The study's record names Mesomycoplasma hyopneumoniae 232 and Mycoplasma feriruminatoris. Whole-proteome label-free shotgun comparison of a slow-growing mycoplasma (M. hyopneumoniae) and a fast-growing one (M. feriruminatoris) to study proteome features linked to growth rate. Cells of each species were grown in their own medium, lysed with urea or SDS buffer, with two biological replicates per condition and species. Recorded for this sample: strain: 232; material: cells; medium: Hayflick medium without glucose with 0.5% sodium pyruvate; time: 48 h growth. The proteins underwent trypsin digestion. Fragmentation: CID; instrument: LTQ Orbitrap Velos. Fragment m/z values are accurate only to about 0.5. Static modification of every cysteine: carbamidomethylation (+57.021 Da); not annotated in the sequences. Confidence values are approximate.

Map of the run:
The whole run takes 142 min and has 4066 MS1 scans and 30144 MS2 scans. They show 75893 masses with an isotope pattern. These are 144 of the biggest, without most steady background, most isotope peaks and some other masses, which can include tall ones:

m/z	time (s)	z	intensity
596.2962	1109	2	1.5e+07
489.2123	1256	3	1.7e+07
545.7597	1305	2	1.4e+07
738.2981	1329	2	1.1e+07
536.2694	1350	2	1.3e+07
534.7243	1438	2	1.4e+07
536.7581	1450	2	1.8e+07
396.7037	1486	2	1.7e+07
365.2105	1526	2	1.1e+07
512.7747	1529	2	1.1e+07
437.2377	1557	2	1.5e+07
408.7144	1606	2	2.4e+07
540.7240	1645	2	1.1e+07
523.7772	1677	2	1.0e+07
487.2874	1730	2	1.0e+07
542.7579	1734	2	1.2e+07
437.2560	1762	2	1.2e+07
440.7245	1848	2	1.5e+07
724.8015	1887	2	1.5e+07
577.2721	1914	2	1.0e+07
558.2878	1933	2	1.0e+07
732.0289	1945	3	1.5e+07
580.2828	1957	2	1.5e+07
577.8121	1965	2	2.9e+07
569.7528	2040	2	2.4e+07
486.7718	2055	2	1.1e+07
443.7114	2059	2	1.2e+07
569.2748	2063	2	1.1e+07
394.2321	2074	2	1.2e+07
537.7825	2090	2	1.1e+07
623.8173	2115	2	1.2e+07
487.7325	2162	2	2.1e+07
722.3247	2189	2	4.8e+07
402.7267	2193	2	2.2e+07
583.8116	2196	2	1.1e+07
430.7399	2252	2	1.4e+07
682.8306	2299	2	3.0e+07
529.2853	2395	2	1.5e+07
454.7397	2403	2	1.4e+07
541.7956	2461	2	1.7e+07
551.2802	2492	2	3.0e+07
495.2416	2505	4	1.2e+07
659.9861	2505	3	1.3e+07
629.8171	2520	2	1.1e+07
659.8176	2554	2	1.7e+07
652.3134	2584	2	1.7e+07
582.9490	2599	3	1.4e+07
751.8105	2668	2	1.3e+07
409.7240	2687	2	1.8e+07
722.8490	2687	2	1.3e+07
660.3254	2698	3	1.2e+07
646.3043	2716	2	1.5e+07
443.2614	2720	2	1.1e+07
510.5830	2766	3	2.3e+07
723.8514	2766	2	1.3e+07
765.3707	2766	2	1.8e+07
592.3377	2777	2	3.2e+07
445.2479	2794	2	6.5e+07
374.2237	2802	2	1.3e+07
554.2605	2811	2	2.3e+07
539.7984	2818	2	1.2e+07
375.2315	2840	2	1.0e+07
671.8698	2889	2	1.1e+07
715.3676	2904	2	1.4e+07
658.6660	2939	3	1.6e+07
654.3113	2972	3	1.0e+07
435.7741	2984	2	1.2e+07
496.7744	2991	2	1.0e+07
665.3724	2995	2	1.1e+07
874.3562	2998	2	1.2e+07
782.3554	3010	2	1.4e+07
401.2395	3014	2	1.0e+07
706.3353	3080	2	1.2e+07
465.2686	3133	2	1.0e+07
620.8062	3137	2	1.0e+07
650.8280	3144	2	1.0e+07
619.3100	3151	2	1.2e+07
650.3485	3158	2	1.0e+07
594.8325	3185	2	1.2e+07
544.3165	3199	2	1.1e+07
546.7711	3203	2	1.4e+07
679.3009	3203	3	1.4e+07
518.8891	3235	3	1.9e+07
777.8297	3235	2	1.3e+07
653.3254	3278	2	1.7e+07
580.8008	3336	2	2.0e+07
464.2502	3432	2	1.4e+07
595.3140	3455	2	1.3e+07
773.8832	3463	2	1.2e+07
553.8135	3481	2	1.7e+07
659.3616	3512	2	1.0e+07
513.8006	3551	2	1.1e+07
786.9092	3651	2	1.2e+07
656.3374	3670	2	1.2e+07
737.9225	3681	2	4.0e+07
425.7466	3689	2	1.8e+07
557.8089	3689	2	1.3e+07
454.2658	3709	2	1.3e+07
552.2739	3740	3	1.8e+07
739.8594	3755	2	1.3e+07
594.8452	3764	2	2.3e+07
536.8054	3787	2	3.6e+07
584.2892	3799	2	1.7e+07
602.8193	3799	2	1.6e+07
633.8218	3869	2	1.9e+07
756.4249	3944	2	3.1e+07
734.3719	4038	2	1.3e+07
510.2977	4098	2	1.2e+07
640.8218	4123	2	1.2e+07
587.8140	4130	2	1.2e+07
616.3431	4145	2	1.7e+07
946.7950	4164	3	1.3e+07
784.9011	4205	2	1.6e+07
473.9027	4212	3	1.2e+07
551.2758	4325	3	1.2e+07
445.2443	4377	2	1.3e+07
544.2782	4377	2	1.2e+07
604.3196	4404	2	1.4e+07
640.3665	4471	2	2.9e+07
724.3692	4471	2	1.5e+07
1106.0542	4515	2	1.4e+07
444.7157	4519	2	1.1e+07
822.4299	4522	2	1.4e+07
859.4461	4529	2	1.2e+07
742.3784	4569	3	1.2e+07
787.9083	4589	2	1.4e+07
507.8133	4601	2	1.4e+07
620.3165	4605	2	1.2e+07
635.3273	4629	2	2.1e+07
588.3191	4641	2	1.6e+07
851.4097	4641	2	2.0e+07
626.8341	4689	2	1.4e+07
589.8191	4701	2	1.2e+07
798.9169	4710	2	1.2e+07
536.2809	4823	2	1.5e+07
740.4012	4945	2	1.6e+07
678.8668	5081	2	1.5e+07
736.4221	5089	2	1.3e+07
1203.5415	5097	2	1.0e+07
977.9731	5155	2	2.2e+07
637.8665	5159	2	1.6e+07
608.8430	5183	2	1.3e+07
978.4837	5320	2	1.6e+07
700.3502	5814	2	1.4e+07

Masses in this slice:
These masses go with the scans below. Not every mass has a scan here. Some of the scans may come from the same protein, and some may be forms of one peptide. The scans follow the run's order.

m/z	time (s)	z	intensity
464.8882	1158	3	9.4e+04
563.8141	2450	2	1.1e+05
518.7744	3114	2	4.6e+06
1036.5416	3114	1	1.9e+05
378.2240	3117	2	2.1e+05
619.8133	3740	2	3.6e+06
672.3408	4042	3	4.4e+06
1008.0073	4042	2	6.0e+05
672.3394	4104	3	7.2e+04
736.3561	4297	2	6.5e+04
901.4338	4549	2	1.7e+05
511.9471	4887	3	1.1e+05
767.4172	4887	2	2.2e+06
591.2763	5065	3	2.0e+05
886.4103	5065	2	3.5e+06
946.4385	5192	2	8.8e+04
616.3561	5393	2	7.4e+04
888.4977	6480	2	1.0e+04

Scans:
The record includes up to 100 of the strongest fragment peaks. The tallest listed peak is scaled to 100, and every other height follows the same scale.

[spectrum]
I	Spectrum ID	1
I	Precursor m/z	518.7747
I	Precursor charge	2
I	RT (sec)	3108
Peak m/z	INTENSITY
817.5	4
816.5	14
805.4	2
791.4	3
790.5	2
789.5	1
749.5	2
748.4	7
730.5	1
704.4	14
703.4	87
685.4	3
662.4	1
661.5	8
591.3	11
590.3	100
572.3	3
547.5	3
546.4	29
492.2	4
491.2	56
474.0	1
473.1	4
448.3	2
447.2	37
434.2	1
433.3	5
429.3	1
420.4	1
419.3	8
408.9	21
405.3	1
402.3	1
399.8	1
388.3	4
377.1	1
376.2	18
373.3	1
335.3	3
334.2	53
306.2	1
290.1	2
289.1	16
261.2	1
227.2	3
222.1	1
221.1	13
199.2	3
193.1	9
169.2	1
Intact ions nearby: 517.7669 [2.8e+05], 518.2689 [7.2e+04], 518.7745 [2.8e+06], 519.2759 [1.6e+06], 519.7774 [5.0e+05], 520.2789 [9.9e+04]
Best match: GYIIVDSGGR (0.99)
Fragment matches: 289.1 is y3 +GGR | 376.2 is y4 +S | 491.2 is y5 +D | 590.3 is y6 +V | 703.4 is y7 +I | 816.5 is y8 +I | 408.9 is y8(2+) | 221.1 is b2 +GY | 334.2 is b3 +I | 447.2 is b4 +I | 546.4 is b5 +V | 661.5 is b6 +D | 748.4 is b7 +S | 805.4 is b8 +G | 473.1 is y5-18 | 572.3 is y6-18 | 685.4 is y7-18 | 193.1 is a2 | 419.3 is a4 | 377.1 is y4 isotope | 448.3 is b4 isotope | 474.0 is y5-18 isotope | 492.2 is y5 isotope | 547.5 is b5 isotope | 591.3 is y6 isotope | 662.4 is b6 isotope | 704.4 is y7 isotope | 749.5 is b7 isotope | 817.5 is y8 isotope

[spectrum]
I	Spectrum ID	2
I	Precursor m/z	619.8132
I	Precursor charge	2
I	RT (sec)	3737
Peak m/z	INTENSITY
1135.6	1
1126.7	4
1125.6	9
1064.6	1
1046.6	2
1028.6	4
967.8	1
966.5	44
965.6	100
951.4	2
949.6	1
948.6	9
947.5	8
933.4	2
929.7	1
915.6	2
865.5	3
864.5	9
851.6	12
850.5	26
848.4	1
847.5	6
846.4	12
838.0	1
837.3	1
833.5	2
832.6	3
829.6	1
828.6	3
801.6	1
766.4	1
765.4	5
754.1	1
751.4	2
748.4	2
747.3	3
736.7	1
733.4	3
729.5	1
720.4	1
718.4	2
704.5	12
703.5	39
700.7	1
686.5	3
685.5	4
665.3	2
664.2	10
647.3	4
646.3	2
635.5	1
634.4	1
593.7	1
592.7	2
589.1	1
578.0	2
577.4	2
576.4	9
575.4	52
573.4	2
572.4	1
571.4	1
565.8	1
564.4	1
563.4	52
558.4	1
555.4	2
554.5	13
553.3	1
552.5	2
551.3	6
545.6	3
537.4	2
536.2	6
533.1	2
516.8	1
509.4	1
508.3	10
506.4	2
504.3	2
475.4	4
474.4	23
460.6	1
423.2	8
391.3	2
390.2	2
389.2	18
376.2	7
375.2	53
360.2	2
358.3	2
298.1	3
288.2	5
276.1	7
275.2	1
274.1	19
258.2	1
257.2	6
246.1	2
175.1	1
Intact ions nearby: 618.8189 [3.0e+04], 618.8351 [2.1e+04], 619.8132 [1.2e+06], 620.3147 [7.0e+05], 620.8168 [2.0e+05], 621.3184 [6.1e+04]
Best match: ICDFQTVSIR (0.99)
Fragment matches: 288.2 is y2 +IR | 375.2 is y3 +S | 474.4 is y4 +V | 575.4 is y5 +T | 703.5 is y6 +Q | 850.5 is y7 +F | 965.6 is y8 +D | 1125.6 is y9 +C | 563.4 is y9(2+) | 274.1 is b2 +IC | 389.2 is b3 +D | 536.2 is b4 +F | 664.2 is b5 +Q | 765.4 is b6 +T | 864.5 is b7 +V | 951.4 is b8 +S | 685.5 is y6-18 | 832.6 is y7-18 | 947.5 is y8-18 | 554.5 is y9-18(2+) | 257.2 is b2-17 | 647.3 is b5-17 | 747.3 is b6-18 | 846.4 is b7-18 | 933.4 is b8-18 | 1046.6 is b9-18 | 508.3 is a4 | 376.2 is y3 isotope | 390.2 is b3 isotope | 475.4 is y4 isotope | 537.4 is b4 isotope | 576.4 is y5 isotope | 665.3 is b5 isotope | 704.5 is y6 isotope | 766.4 is b6 isotope | 851.6 is y7 isotope | 865.5 is b7 isotope | 966.5 is y8 isotope | 1126.7 is y9 isotope

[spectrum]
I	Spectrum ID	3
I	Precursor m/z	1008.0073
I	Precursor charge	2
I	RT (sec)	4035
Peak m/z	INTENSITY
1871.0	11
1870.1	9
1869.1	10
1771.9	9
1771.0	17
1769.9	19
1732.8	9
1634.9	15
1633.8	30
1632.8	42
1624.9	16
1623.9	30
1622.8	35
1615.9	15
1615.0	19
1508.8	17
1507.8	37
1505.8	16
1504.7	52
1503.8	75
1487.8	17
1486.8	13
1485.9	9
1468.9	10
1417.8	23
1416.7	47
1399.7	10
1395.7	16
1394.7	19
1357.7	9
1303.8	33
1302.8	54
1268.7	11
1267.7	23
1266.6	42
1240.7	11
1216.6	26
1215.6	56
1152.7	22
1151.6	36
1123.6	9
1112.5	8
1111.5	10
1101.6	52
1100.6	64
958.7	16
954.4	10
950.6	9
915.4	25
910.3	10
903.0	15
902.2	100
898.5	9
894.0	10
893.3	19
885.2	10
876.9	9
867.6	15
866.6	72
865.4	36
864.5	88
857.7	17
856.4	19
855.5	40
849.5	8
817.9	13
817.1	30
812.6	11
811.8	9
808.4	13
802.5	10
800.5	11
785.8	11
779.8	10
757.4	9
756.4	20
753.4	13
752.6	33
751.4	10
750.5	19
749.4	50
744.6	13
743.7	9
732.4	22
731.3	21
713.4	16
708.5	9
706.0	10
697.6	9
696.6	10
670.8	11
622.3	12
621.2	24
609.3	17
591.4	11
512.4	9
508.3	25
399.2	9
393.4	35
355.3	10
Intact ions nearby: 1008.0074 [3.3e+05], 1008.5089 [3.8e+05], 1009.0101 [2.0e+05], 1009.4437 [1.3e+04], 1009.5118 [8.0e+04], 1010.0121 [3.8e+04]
Best match: VLAVESNSDVHDQIDFVK (0.99)
Fragment matches: 393.4 is y3 +FVK | 508.3 is y4 +D | 749.4 is y6 +QI | 864.5 is y7 +D | 1100.6 is y9 +VH | 1215.6 is y10 +D | 1302.8 is y11 +S | 1416.7 is y12 +N | 1503.8 is y13 +S | 752.6 is y13(2+) | 1632.8 is y14 +E | 817.1 is y14(2+) | 866.6 is y15(2+) +V | 902.2 is y16(2+) +A | 958.7 is y17(2+) +L | 512.4 is b5 | 713.4 is b7 +SN | 800.5 is b8 +S | 915.4 is b9 +D | 1151.6 is b11 +VH | 1266.6 is b12 +D | 1394.7 is b13 +Q | 1507.8 is b14 +I | 1622.8 is b15 +D | 1769.9 is b16 +F | 1869.1 is b17 +V | 732.4 is y6-17 | 1486.8 is y13-17 | 898.5 is b9-17 | 355.3 is a4 | 750.5 is y6 isotope | 865.4 is y7 isotope | 1101.6 is y9 isotope | 1152.7 is b11 isotope | 1216.6 is y10 isotope | 1267.7 is b12 isotope | 1303.8 is y11 isotope | 1395.7 is b13 isotope | 1417.8 is y12 isotope | 1504.7 is y13 isotope | 1508.8 is b14 isotope | 1623.9 is b15 isotope | 1633.8 is y14 isotope | 1771.0 is b16 isotope | 1870.1 is b17 isotope

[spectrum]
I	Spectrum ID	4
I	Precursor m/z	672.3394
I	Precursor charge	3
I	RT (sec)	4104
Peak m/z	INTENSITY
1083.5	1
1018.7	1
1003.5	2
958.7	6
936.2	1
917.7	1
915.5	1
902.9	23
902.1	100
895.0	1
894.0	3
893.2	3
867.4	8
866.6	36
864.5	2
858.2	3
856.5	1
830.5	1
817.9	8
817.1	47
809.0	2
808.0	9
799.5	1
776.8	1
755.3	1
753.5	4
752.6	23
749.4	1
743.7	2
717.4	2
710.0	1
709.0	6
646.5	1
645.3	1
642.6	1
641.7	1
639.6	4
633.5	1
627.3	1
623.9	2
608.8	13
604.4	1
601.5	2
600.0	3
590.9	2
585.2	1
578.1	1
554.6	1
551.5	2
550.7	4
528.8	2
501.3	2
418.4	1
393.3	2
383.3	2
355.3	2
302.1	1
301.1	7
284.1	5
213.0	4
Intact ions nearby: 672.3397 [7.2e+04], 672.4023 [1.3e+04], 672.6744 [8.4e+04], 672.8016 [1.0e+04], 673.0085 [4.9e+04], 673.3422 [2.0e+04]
Same neutral mass as scan 3, at another charge. The peaks in common include that scan's y7, y13(2+), y14(2+), y15(2+), y16(2+) and y17(2+).
Best match: VLAVESNSDVHDQIDFVK (0.99)
Fragment matches: 864.5 is y7 | 550.7 is y9(2+) +VH | 709.0 is y12(2+) +NSD | 752.6 is y13(2+) +S | 817.1 is y14(2+) +E | 866.6 is y15(2+) +V | 902.1 is y16(2+) +A | 958.7 is y17(2+) +L | 639.6 is y17(3+) | 213.0 is b2 +VL | 284.1 is b3 +A | 383.3 is b4 +V | 808.0 is y14-18(2+)

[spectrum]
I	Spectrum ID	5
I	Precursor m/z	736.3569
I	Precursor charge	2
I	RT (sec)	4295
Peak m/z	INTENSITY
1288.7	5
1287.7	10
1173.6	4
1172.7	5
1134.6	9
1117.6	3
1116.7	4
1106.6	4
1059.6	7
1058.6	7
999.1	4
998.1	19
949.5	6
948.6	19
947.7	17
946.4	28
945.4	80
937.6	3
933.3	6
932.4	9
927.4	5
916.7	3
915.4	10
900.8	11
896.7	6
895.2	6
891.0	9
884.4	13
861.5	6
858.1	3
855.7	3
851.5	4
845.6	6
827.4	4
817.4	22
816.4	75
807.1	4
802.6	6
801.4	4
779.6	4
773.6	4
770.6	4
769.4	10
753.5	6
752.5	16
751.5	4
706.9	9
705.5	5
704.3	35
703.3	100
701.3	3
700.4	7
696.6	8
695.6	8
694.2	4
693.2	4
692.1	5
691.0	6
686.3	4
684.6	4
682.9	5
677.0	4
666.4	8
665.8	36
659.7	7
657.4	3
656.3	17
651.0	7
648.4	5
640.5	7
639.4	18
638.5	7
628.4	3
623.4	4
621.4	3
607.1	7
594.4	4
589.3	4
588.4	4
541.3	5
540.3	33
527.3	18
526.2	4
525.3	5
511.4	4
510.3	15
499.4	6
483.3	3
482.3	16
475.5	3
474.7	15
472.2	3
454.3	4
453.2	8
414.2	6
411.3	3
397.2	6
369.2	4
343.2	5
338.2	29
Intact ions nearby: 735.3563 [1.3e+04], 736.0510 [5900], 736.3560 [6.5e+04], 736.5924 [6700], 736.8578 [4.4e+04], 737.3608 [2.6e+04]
Best match: LADNLEIYSDYR (0.99)
Fragment matches: 338.2 is y2 +YR | 453.2 is y3 +D | 540.3 is y4 +S | 703.3 is y5 +Y | 816.4 is y6 +I | 945.4 is y7 +E | 1058.6 is y8 +L | 1287.7 is y10 +DN | 414.2 is b4 | 527.3 is b5 +L | 656.3 is b6 +E | 769.4 is b7 +I | 932.4 is b8 +Y | 1134.6 is b10 +SD | 686.3 is y5-17 | 927.4 is y7-18 | 397.2 is b4-17 | 510.3 is b5-17 | 639.4 is b6-17 | 752.5 is b7-17 | 915.4 is b8-17 | 499.4 is a5 | 1106.6 is a10 | 511.4 is b5-17 isotope | 541.3 is y4 isotope | 640.5 is b6-17 isotope | 657.4 is b6 isotope | 704.3 is y5 isotope | 753.5 is b7-17 isotope | 817.4 is y6 isotope | 933.3 is b8 isotope | 946.4 is y7 isotope | 1288.7 is y10 isotope

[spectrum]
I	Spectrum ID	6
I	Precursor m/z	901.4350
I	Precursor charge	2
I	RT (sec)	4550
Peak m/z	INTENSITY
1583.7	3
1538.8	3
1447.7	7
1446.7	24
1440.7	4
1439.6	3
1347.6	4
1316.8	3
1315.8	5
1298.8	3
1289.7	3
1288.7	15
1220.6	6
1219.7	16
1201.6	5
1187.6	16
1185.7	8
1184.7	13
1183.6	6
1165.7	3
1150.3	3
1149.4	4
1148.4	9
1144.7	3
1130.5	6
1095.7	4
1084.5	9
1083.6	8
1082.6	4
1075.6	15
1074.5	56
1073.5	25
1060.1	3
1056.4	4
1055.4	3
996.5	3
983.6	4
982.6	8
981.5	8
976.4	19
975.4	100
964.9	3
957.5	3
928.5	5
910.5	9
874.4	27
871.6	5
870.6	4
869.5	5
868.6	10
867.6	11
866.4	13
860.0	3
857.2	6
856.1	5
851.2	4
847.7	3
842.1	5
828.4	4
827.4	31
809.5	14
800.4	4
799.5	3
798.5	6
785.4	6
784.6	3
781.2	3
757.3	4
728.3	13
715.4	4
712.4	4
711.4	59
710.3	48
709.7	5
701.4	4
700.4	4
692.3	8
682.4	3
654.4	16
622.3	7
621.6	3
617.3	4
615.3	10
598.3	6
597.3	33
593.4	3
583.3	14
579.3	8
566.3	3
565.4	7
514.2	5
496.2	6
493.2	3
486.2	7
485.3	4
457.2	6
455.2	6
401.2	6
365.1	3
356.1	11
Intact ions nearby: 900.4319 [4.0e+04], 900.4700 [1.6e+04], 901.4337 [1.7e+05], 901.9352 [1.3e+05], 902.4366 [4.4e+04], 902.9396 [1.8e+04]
Best match: no reliable match

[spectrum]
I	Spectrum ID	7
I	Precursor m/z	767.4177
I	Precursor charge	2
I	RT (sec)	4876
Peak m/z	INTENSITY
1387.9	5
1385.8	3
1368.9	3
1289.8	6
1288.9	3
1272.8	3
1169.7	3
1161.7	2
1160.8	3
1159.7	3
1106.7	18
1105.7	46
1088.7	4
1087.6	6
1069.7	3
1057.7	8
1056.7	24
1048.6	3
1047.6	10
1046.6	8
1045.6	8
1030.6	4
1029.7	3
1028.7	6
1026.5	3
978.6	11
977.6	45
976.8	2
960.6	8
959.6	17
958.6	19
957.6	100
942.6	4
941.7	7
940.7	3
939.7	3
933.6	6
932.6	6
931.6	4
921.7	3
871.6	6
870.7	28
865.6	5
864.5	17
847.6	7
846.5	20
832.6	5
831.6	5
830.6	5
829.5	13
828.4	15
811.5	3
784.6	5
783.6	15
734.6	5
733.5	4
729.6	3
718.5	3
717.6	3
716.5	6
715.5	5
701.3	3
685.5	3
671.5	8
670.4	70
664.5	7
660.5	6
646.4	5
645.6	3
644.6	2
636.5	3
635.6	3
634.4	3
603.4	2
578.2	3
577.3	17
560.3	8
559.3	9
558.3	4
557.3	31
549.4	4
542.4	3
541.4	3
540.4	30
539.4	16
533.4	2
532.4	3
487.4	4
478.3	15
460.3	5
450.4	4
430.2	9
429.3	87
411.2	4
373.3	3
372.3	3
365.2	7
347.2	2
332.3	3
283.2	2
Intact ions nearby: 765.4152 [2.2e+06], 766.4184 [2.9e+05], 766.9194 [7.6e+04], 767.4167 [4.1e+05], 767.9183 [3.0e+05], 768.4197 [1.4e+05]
Best match: SYNLVSSLIQPGQK (0.99)
Fragment matches: 332.3 is y3 +GQK | 429.3 is y4 +P | 557.3 is y5 +Q | 670.4 is y6 +I | 783.6 is y7 +L | 870.7 is y8 +S | 957.6 is y9 +S | 1056.7 is y10 +V | 1169.7 is y11 +L | 365.2 is b3 +SYN | 478.3 is b4 +L | 577.3 is b5 +V | 664.5 is b6 +S | 864.5 is b8 +SL | 977.6 is b9 +I | 1105.7 is b10 +Q | 1387.9 is b13 +PGQ | 539.4 is y5-18 | 540.4 is y5-17 | 939.7 is y9-18 | 347.2 is b3-18 | 460.3 is b4-18 | 559.3 is b5-18 | 646.4 is b6-18 | 733.5 is b7-18 | 846.5 is b8-18 | 1087.6 is b10-18 | 549.4 is a5 | 430.2 is y4 isotope | 541.4 is y5-17 isotope | 558.3 is y5 isotope | 578.2 is b5 isotope | 671.5 is y6 isotope | 784.6 is y7 isotope | 865.6 is b8 isotope | 871.6 is y8 isotope | 958.6 is y9 isotope | 978.6 is b9 isotope | 1057.7 is y10 isotope | 1106.7 is b10 isotope

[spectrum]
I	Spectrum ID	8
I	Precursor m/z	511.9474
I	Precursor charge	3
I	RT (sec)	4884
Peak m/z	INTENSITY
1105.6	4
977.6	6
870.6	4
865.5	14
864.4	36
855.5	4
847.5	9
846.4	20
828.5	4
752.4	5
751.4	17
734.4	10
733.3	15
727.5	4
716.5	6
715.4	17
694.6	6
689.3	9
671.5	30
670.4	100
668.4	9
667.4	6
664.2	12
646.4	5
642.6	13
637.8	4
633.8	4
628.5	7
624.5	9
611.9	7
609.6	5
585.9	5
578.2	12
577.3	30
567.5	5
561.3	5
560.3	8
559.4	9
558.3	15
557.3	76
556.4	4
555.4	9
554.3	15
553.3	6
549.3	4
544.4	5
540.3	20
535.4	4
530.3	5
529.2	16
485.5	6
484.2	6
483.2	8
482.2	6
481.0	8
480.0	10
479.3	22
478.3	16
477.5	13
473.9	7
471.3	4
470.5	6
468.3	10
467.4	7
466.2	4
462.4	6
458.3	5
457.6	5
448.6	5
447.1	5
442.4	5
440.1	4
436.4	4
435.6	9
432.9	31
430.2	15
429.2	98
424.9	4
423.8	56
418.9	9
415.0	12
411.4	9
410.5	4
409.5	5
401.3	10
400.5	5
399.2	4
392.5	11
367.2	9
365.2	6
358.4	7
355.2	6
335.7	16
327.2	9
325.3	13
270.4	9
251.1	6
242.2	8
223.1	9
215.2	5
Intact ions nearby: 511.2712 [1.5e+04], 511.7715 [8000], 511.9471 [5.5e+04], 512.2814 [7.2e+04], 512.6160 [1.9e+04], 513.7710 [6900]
The same neutral mass as scan 7, in a different charge state and at about the same time. Shared peaks include scan 7's b6, b8, b9, b10, y4, y5, y6 and y8.
Best match: SYNLVSSLIQPGQK (0.99)
Fragment matches: 429.2 is y4 | 557.3 is y5 +Q | 670.4 is y6 +I | 335.7 is y6(2+) | 392.5 is y7(2+) +L | 870.6 is y8 +S | 435.6 is y8(2+) | 479.3 is y9(2+) +S | 529.2 is y10(2+) +V | 642.6 is y12(2+) +NL | 251.1 is b2 +SY | 365.2 is b3 +N | 478.3 is b4 +L | 577.3 is b5 +V | 664.2 is b6 +S | 751.4 is b7 +S | 864.4 is b8 +L | 432.9 is b8(2+) | 977.6 is b9 +I | 1105.6 is b10 +Q | 553.3 is b10(2+) | 540.3 is y5-17 | 733.3 is b7-18 | 367.2 is b7-18(2+) | 846.4 is b8-18 | 423.8 is b8-18(2+) | 223.1 is a2 | 430.2 is y4 isotope | 558.3 is y5 isotope | 578.2 is b5 isotope | 671.5 is y6 isotope | 752.4 is b7 isotope | 847.5 is b8-18 isotope | 865.5 is b8 isotope

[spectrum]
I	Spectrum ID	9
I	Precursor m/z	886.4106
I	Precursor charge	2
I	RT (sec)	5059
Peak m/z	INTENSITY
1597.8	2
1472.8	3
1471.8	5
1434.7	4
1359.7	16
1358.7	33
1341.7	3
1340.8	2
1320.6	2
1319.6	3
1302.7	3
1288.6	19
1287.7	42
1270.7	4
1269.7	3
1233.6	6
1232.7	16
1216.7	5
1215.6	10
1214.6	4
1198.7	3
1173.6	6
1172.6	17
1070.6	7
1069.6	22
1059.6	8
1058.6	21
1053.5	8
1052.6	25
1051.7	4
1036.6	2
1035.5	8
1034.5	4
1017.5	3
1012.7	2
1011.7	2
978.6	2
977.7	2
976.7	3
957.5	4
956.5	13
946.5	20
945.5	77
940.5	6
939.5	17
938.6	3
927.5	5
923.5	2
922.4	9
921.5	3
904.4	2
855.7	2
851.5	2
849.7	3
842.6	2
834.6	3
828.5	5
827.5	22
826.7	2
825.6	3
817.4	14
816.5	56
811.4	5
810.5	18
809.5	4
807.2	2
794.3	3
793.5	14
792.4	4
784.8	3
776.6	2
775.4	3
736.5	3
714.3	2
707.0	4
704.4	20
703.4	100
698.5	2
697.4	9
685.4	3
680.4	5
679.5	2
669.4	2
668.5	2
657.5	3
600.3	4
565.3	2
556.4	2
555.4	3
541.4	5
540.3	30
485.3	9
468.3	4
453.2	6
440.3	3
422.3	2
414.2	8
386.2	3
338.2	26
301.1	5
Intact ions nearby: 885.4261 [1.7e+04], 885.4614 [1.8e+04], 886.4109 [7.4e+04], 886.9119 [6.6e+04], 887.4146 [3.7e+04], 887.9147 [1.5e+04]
Compared with scan 5, the neutral mass is about 300.11 Da heavier. The peaks in common include that scan's y2, y3, y4, y5, y6, y7, y8 and y10. Moved by the same mass: that scan's b4 to 714.3 (b7 here), b5 to 827.5 (b8 here), b6 to 956.5 (b9 here), b7 to 1069.6 (b10 here), b8 to 1232.7 (b11 here).
Best match: DANLADNLEIYSDYR (0.99)
Fragment matches: 338.2 is y2 +YR | 453.2 is y3 +D | 540.3 is y4 +S | 703.4 is y5 +Y | 816.5 is y6 +I | 945.5 is y7 +E | 1058.6 is y8 +L | 1172.6 is y9 +N | 1287.7 is y10 +D | 1358.7 is y11 +A | 1471.8 is y12 +L | 736.5 is y12(2+) | 793.5 is y13(2+) +N | 301.1 is b3 +DAN | 414.2 is b4 +L | 485.3 is b5 +A | 600.3 is b6 +D | 714.3 is b7 +N | 827.5 is b8 +L | 956.5 is b9 +E | 1069.6 is b10 +I | 1232.7 is b11 +Y | 1319.6 is b12 +S | 1434.7 is b13 +D | 1597.8 is b14 +Y | 685.4 is y5-18 | 927.5 is y7-18 | 1269.7 is y10-18 | 1341.7 is y11-17 | 468.3 is b5-17 | 697.4 is b7-17 | 809.5 is b8-18 | 810.5 is b8-17 | 939.5 is b9-17 | 1052.6 is b10-17 | 1214.6 is b11-18 | 1215.6 is b11-17 | 1302.7 is b12-17 | 386.2 is a4 | 541.4 is y4 isotope | 698.5 is b7-17 isotope | 704.4 is y5 isotope | 811.4 is b8-17 isotope | 817.4 is y6 isotope | 828.5 is b8 isotope | 940.5 is b9-17 isotope | 946.5 is y7 isotope | 957.5 is b9 isotope | 1053.5 is b10-17 isotope | 1059.6 is y8 isotope | 1070.6 is b10 isotope | 1173.6 is y9 isotope | 1216.7 is b11-17 isotope | 1233.6 is b11 isotope | 1288.6 is y10 isotope | 1320.6 is b12 isotope | 1359.7 is y11 isotope | 1472.8 is y12 isotope

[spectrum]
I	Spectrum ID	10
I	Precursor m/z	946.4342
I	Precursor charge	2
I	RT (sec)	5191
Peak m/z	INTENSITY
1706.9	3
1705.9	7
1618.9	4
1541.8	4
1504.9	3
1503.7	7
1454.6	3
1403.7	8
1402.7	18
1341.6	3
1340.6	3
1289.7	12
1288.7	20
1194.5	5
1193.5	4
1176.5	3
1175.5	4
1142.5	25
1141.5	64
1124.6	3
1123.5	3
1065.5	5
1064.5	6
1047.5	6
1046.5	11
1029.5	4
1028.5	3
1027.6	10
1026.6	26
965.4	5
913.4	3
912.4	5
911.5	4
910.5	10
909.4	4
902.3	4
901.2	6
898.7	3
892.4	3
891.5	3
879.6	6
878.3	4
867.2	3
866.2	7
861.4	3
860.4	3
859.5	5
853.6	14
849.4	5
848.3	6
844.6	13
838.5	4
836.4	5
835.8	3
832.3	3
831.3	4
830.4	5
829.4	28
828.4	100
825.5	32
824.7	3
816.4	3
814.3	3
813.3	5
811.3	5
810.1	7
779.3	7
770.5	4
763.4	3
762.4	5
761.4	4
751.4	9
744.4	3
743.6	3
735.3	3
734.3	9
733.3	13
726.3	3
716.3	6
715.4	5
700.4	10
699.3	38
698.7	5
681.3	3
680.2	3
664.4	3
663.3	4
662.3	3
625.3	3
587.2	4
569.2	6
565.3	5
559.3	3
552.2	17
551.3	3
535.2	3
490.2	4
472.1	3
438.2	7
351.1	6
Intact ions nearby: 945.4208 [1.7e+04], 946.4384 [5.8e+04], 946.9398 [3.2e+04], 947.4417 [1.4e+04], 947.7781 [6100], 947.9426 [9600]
Best match: SVSDTNFDVVEFNSFGK (0.99)
Fragment matches: 351.1 is y3 +FGK | 438.2 is y4 +S | 552.2 is y5 +N | 699.3 is y6 +F | 828.4 is y7 +E | 1026.6 is y9 +VV | 1141.5 is y10 +D | 1288.7 is y11 +F | 1402.7 is y12 +N | 1503.7 is y13 +T | 853.6 is y15(2+) +SD | 490.2 is b5 | 751.4 is b7 +NF | 965.4 is b9 +DV | 1064.5 is b10 +V | 1193.5 is b11 +E | 1340.6 is b12 +F | 1454.6 is b13 +N | 1541.8 is b14 +S | 535.2 is y5-17 | 681.3 is y6-18 | 909.4 is y8-18 | 1123.5 is y10-18 | 844.6 is y15-18(2+) | 472.1 is b5-18 | 587.2 is b6-17 | 733.3 is b7-18 | 848.3 is b8-18 | 1046.5 is b10-18 | 1175.5 is b11-18 | 700.4 is y6 isotope | 829.4 is y7 isotope | 1027.6 is y9 isotope | 1065.5 is b10 isotope | 1124.6 is y10-18 isotope | 1142.5 is y10 isotope | 1289.7 is y11 isotope | 1341.6 is b12 isotope | 1403.7 is y12 isotope | 1504.9 is y13 isotope

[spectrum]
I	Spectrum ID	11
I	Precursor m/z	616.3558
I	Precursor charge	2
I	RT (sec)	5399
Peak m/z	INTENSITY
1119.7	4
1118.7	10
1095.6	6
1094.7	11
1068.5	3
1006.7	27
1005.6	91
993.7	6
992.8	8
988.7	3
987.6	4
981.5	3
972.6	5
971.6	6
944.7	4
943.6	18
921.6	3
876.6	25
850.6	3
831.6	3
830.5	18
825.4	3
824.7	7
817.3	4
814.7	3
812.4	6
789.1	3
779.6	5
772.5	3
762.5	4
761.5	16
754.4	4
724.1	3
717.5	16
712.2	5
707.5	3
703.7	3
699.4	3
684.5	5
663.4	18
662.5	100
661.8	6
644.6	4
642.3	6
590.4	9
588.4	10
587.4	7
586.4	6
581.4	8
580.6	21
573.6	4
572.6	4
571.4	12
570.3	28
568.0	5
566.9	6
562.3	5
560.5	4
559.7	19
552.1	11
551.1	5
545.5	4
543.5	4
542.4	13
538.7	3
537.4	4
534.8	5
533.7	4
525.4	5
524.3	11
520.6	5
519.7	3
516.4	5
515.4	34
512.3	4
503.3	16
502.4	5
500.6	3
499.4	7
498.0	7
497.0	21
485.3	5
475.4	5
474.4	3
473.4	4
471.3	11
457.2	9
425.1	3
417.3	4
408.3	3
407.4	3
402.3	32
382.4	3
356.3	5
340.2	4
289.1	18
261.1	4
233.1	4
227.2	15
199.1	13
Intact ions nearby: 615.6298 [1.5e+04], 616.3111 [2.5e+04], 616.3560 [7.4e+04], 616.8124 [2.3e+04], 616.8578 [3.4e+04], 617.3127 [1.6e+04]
Best match: LIEDVFLLNR (0.99)
Fragment matches: 289.1 is y2 +NR | 402.3 is y3 +L | 515.4 is y4 +L | 662.5 is y5 +F | 761.5 is y6 +V | 876.6 is y7 +D | 1005.6 is y8 +E | 503.3 is y8(2+) | 1118.7 is y9 +I | 559.7 is y9(2+) | 227.2 is b2 +LI | 356.3 is b3 +E | 471.3 is b4 +D | 570.3 is b5 +V | 717.5 is b6 +F | 830.5 is b7 +L | 943.6 is b8 +L | 987.6 is y8-18 | 699.4 is b6-18 | 199.1 is a2 | 542.4 is a5 | 516.4 is y4 isotope | 571.4 is b5 isotope | 663.4 is y5 isotope | 762.5 is y6 isotope | 831.6 is b7 isotope | 944.7 is b8 isotope | 1006.7 is y8 isotope | 1119.7 is y9 isotope

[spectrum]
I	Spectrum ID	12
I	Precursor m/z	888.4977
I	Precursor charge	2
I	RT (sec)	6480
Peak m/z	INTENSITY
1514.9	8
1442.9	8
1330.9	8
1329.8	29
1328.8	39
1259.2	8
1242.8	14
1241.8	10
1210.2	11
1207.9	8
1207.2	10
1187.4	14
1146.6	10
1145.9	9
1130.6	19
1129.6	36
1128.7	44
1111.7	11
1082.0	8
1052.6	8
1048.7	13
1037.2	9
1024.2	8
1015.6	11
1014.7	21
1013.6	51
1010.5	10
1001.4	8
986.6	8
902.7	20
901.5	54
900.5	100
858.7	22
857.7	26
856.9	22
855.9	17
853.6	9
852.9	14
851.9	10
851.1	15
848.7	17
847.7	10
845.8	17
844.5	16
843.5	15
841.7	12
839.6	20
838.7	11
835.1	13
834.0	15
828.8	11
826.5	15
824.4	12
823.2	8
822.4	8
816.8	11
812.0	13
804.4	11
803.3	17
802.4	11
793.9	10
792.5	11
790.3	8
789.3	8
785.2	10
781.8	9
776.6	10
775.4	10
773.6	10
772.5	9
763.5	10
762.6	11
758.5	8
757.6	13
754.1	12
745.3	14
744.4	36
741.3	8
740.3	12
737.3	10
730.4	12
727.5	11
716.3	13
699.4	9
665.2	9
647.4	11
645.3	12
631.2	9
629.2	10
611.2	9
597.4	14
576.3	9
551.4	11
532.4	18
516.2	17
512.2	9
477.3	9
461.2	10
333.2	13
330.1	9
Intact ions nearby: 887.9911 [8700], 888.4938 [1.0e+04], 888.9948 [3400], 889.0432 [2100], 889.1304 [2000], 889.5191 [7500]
Best match: FISVSLDLPSAIAQWK at M+1 (0.90)
Fragment matches: 333.2 is y2 +WK | 461.2 is y3 +Q | 532.4 is y4 +A | 645.3 is y5 +I | 716.3 is y6 +A | 803.3 is y7 +S | 900.5 is y8 +P | 1013.6 is y9 +L | 1128.7 is y10 +D | 1241.8 is y11 +L | 1328.8 is y12 +S | 1514.9 is y14 +SV | 647.4 is b6 | 1442.9 is b14 | 699.4 is y6-17 | 330.1 is b3-18 | 516.2 is b5-18 | 629.2 is b6-18 | 744.4 is b7-18 | 745.3 is b7-18 isotope | 804.4 is y7 isotope | 901.5 is y8 isotope | 1014.7 is y9 isotope | 1129.6 is y10 isotope | 1329.8 is y12 isotope

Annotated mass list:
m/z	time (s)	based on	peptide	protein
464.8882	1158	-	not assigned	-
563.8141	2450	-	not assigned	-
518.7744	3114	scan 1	GYIIVDSGGR	tpx
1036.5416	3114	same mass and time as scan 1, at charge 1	GYIIVDSGGR	tpx
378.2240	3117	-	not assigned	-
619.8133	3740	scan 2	ICDFQTVSIR	tpx
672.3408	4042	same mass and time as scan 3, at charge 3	VLAVESNSDVHDQIDFVK	tpx
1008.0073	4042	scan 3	VLAVESNSDVHDQIDFVK	tpx
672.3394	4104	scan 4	VLAVESNSDVHDQIDFVK	tpx
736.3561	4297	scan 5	LADNLEIYSDYR	tpx
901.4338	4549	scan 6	not assigned	-
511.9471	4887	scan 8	SYNLVSSLIQPGQK	tpx
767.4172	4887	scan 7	SYNLVSSLIQPGQK	tpx
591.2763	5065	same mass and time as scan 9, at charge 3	DANLADNLEIYSDYR	tpx
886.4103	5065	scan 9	DANLADNLEIYSDYR	tpx
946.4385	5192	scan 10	SVSDTNFDVVEFNSFGK	tpx
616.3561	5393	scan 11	LIEDVFLLNR	tpx
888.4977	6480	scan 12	FISVSLDLPSAIAQWK at M+1	tpx

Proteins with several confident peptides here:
- Scans 1, 2, 3, 4, 5, 7, 8, 9, 10, 11 and 12: 9 peptides of Thiol peroxidase, putative (tpx, Q601B9, Mesomycoplasma hyopneumoniae). These scans cover residues 9-22, 26-42, 56-65, 76-106 and 117-154 of its 163 residues.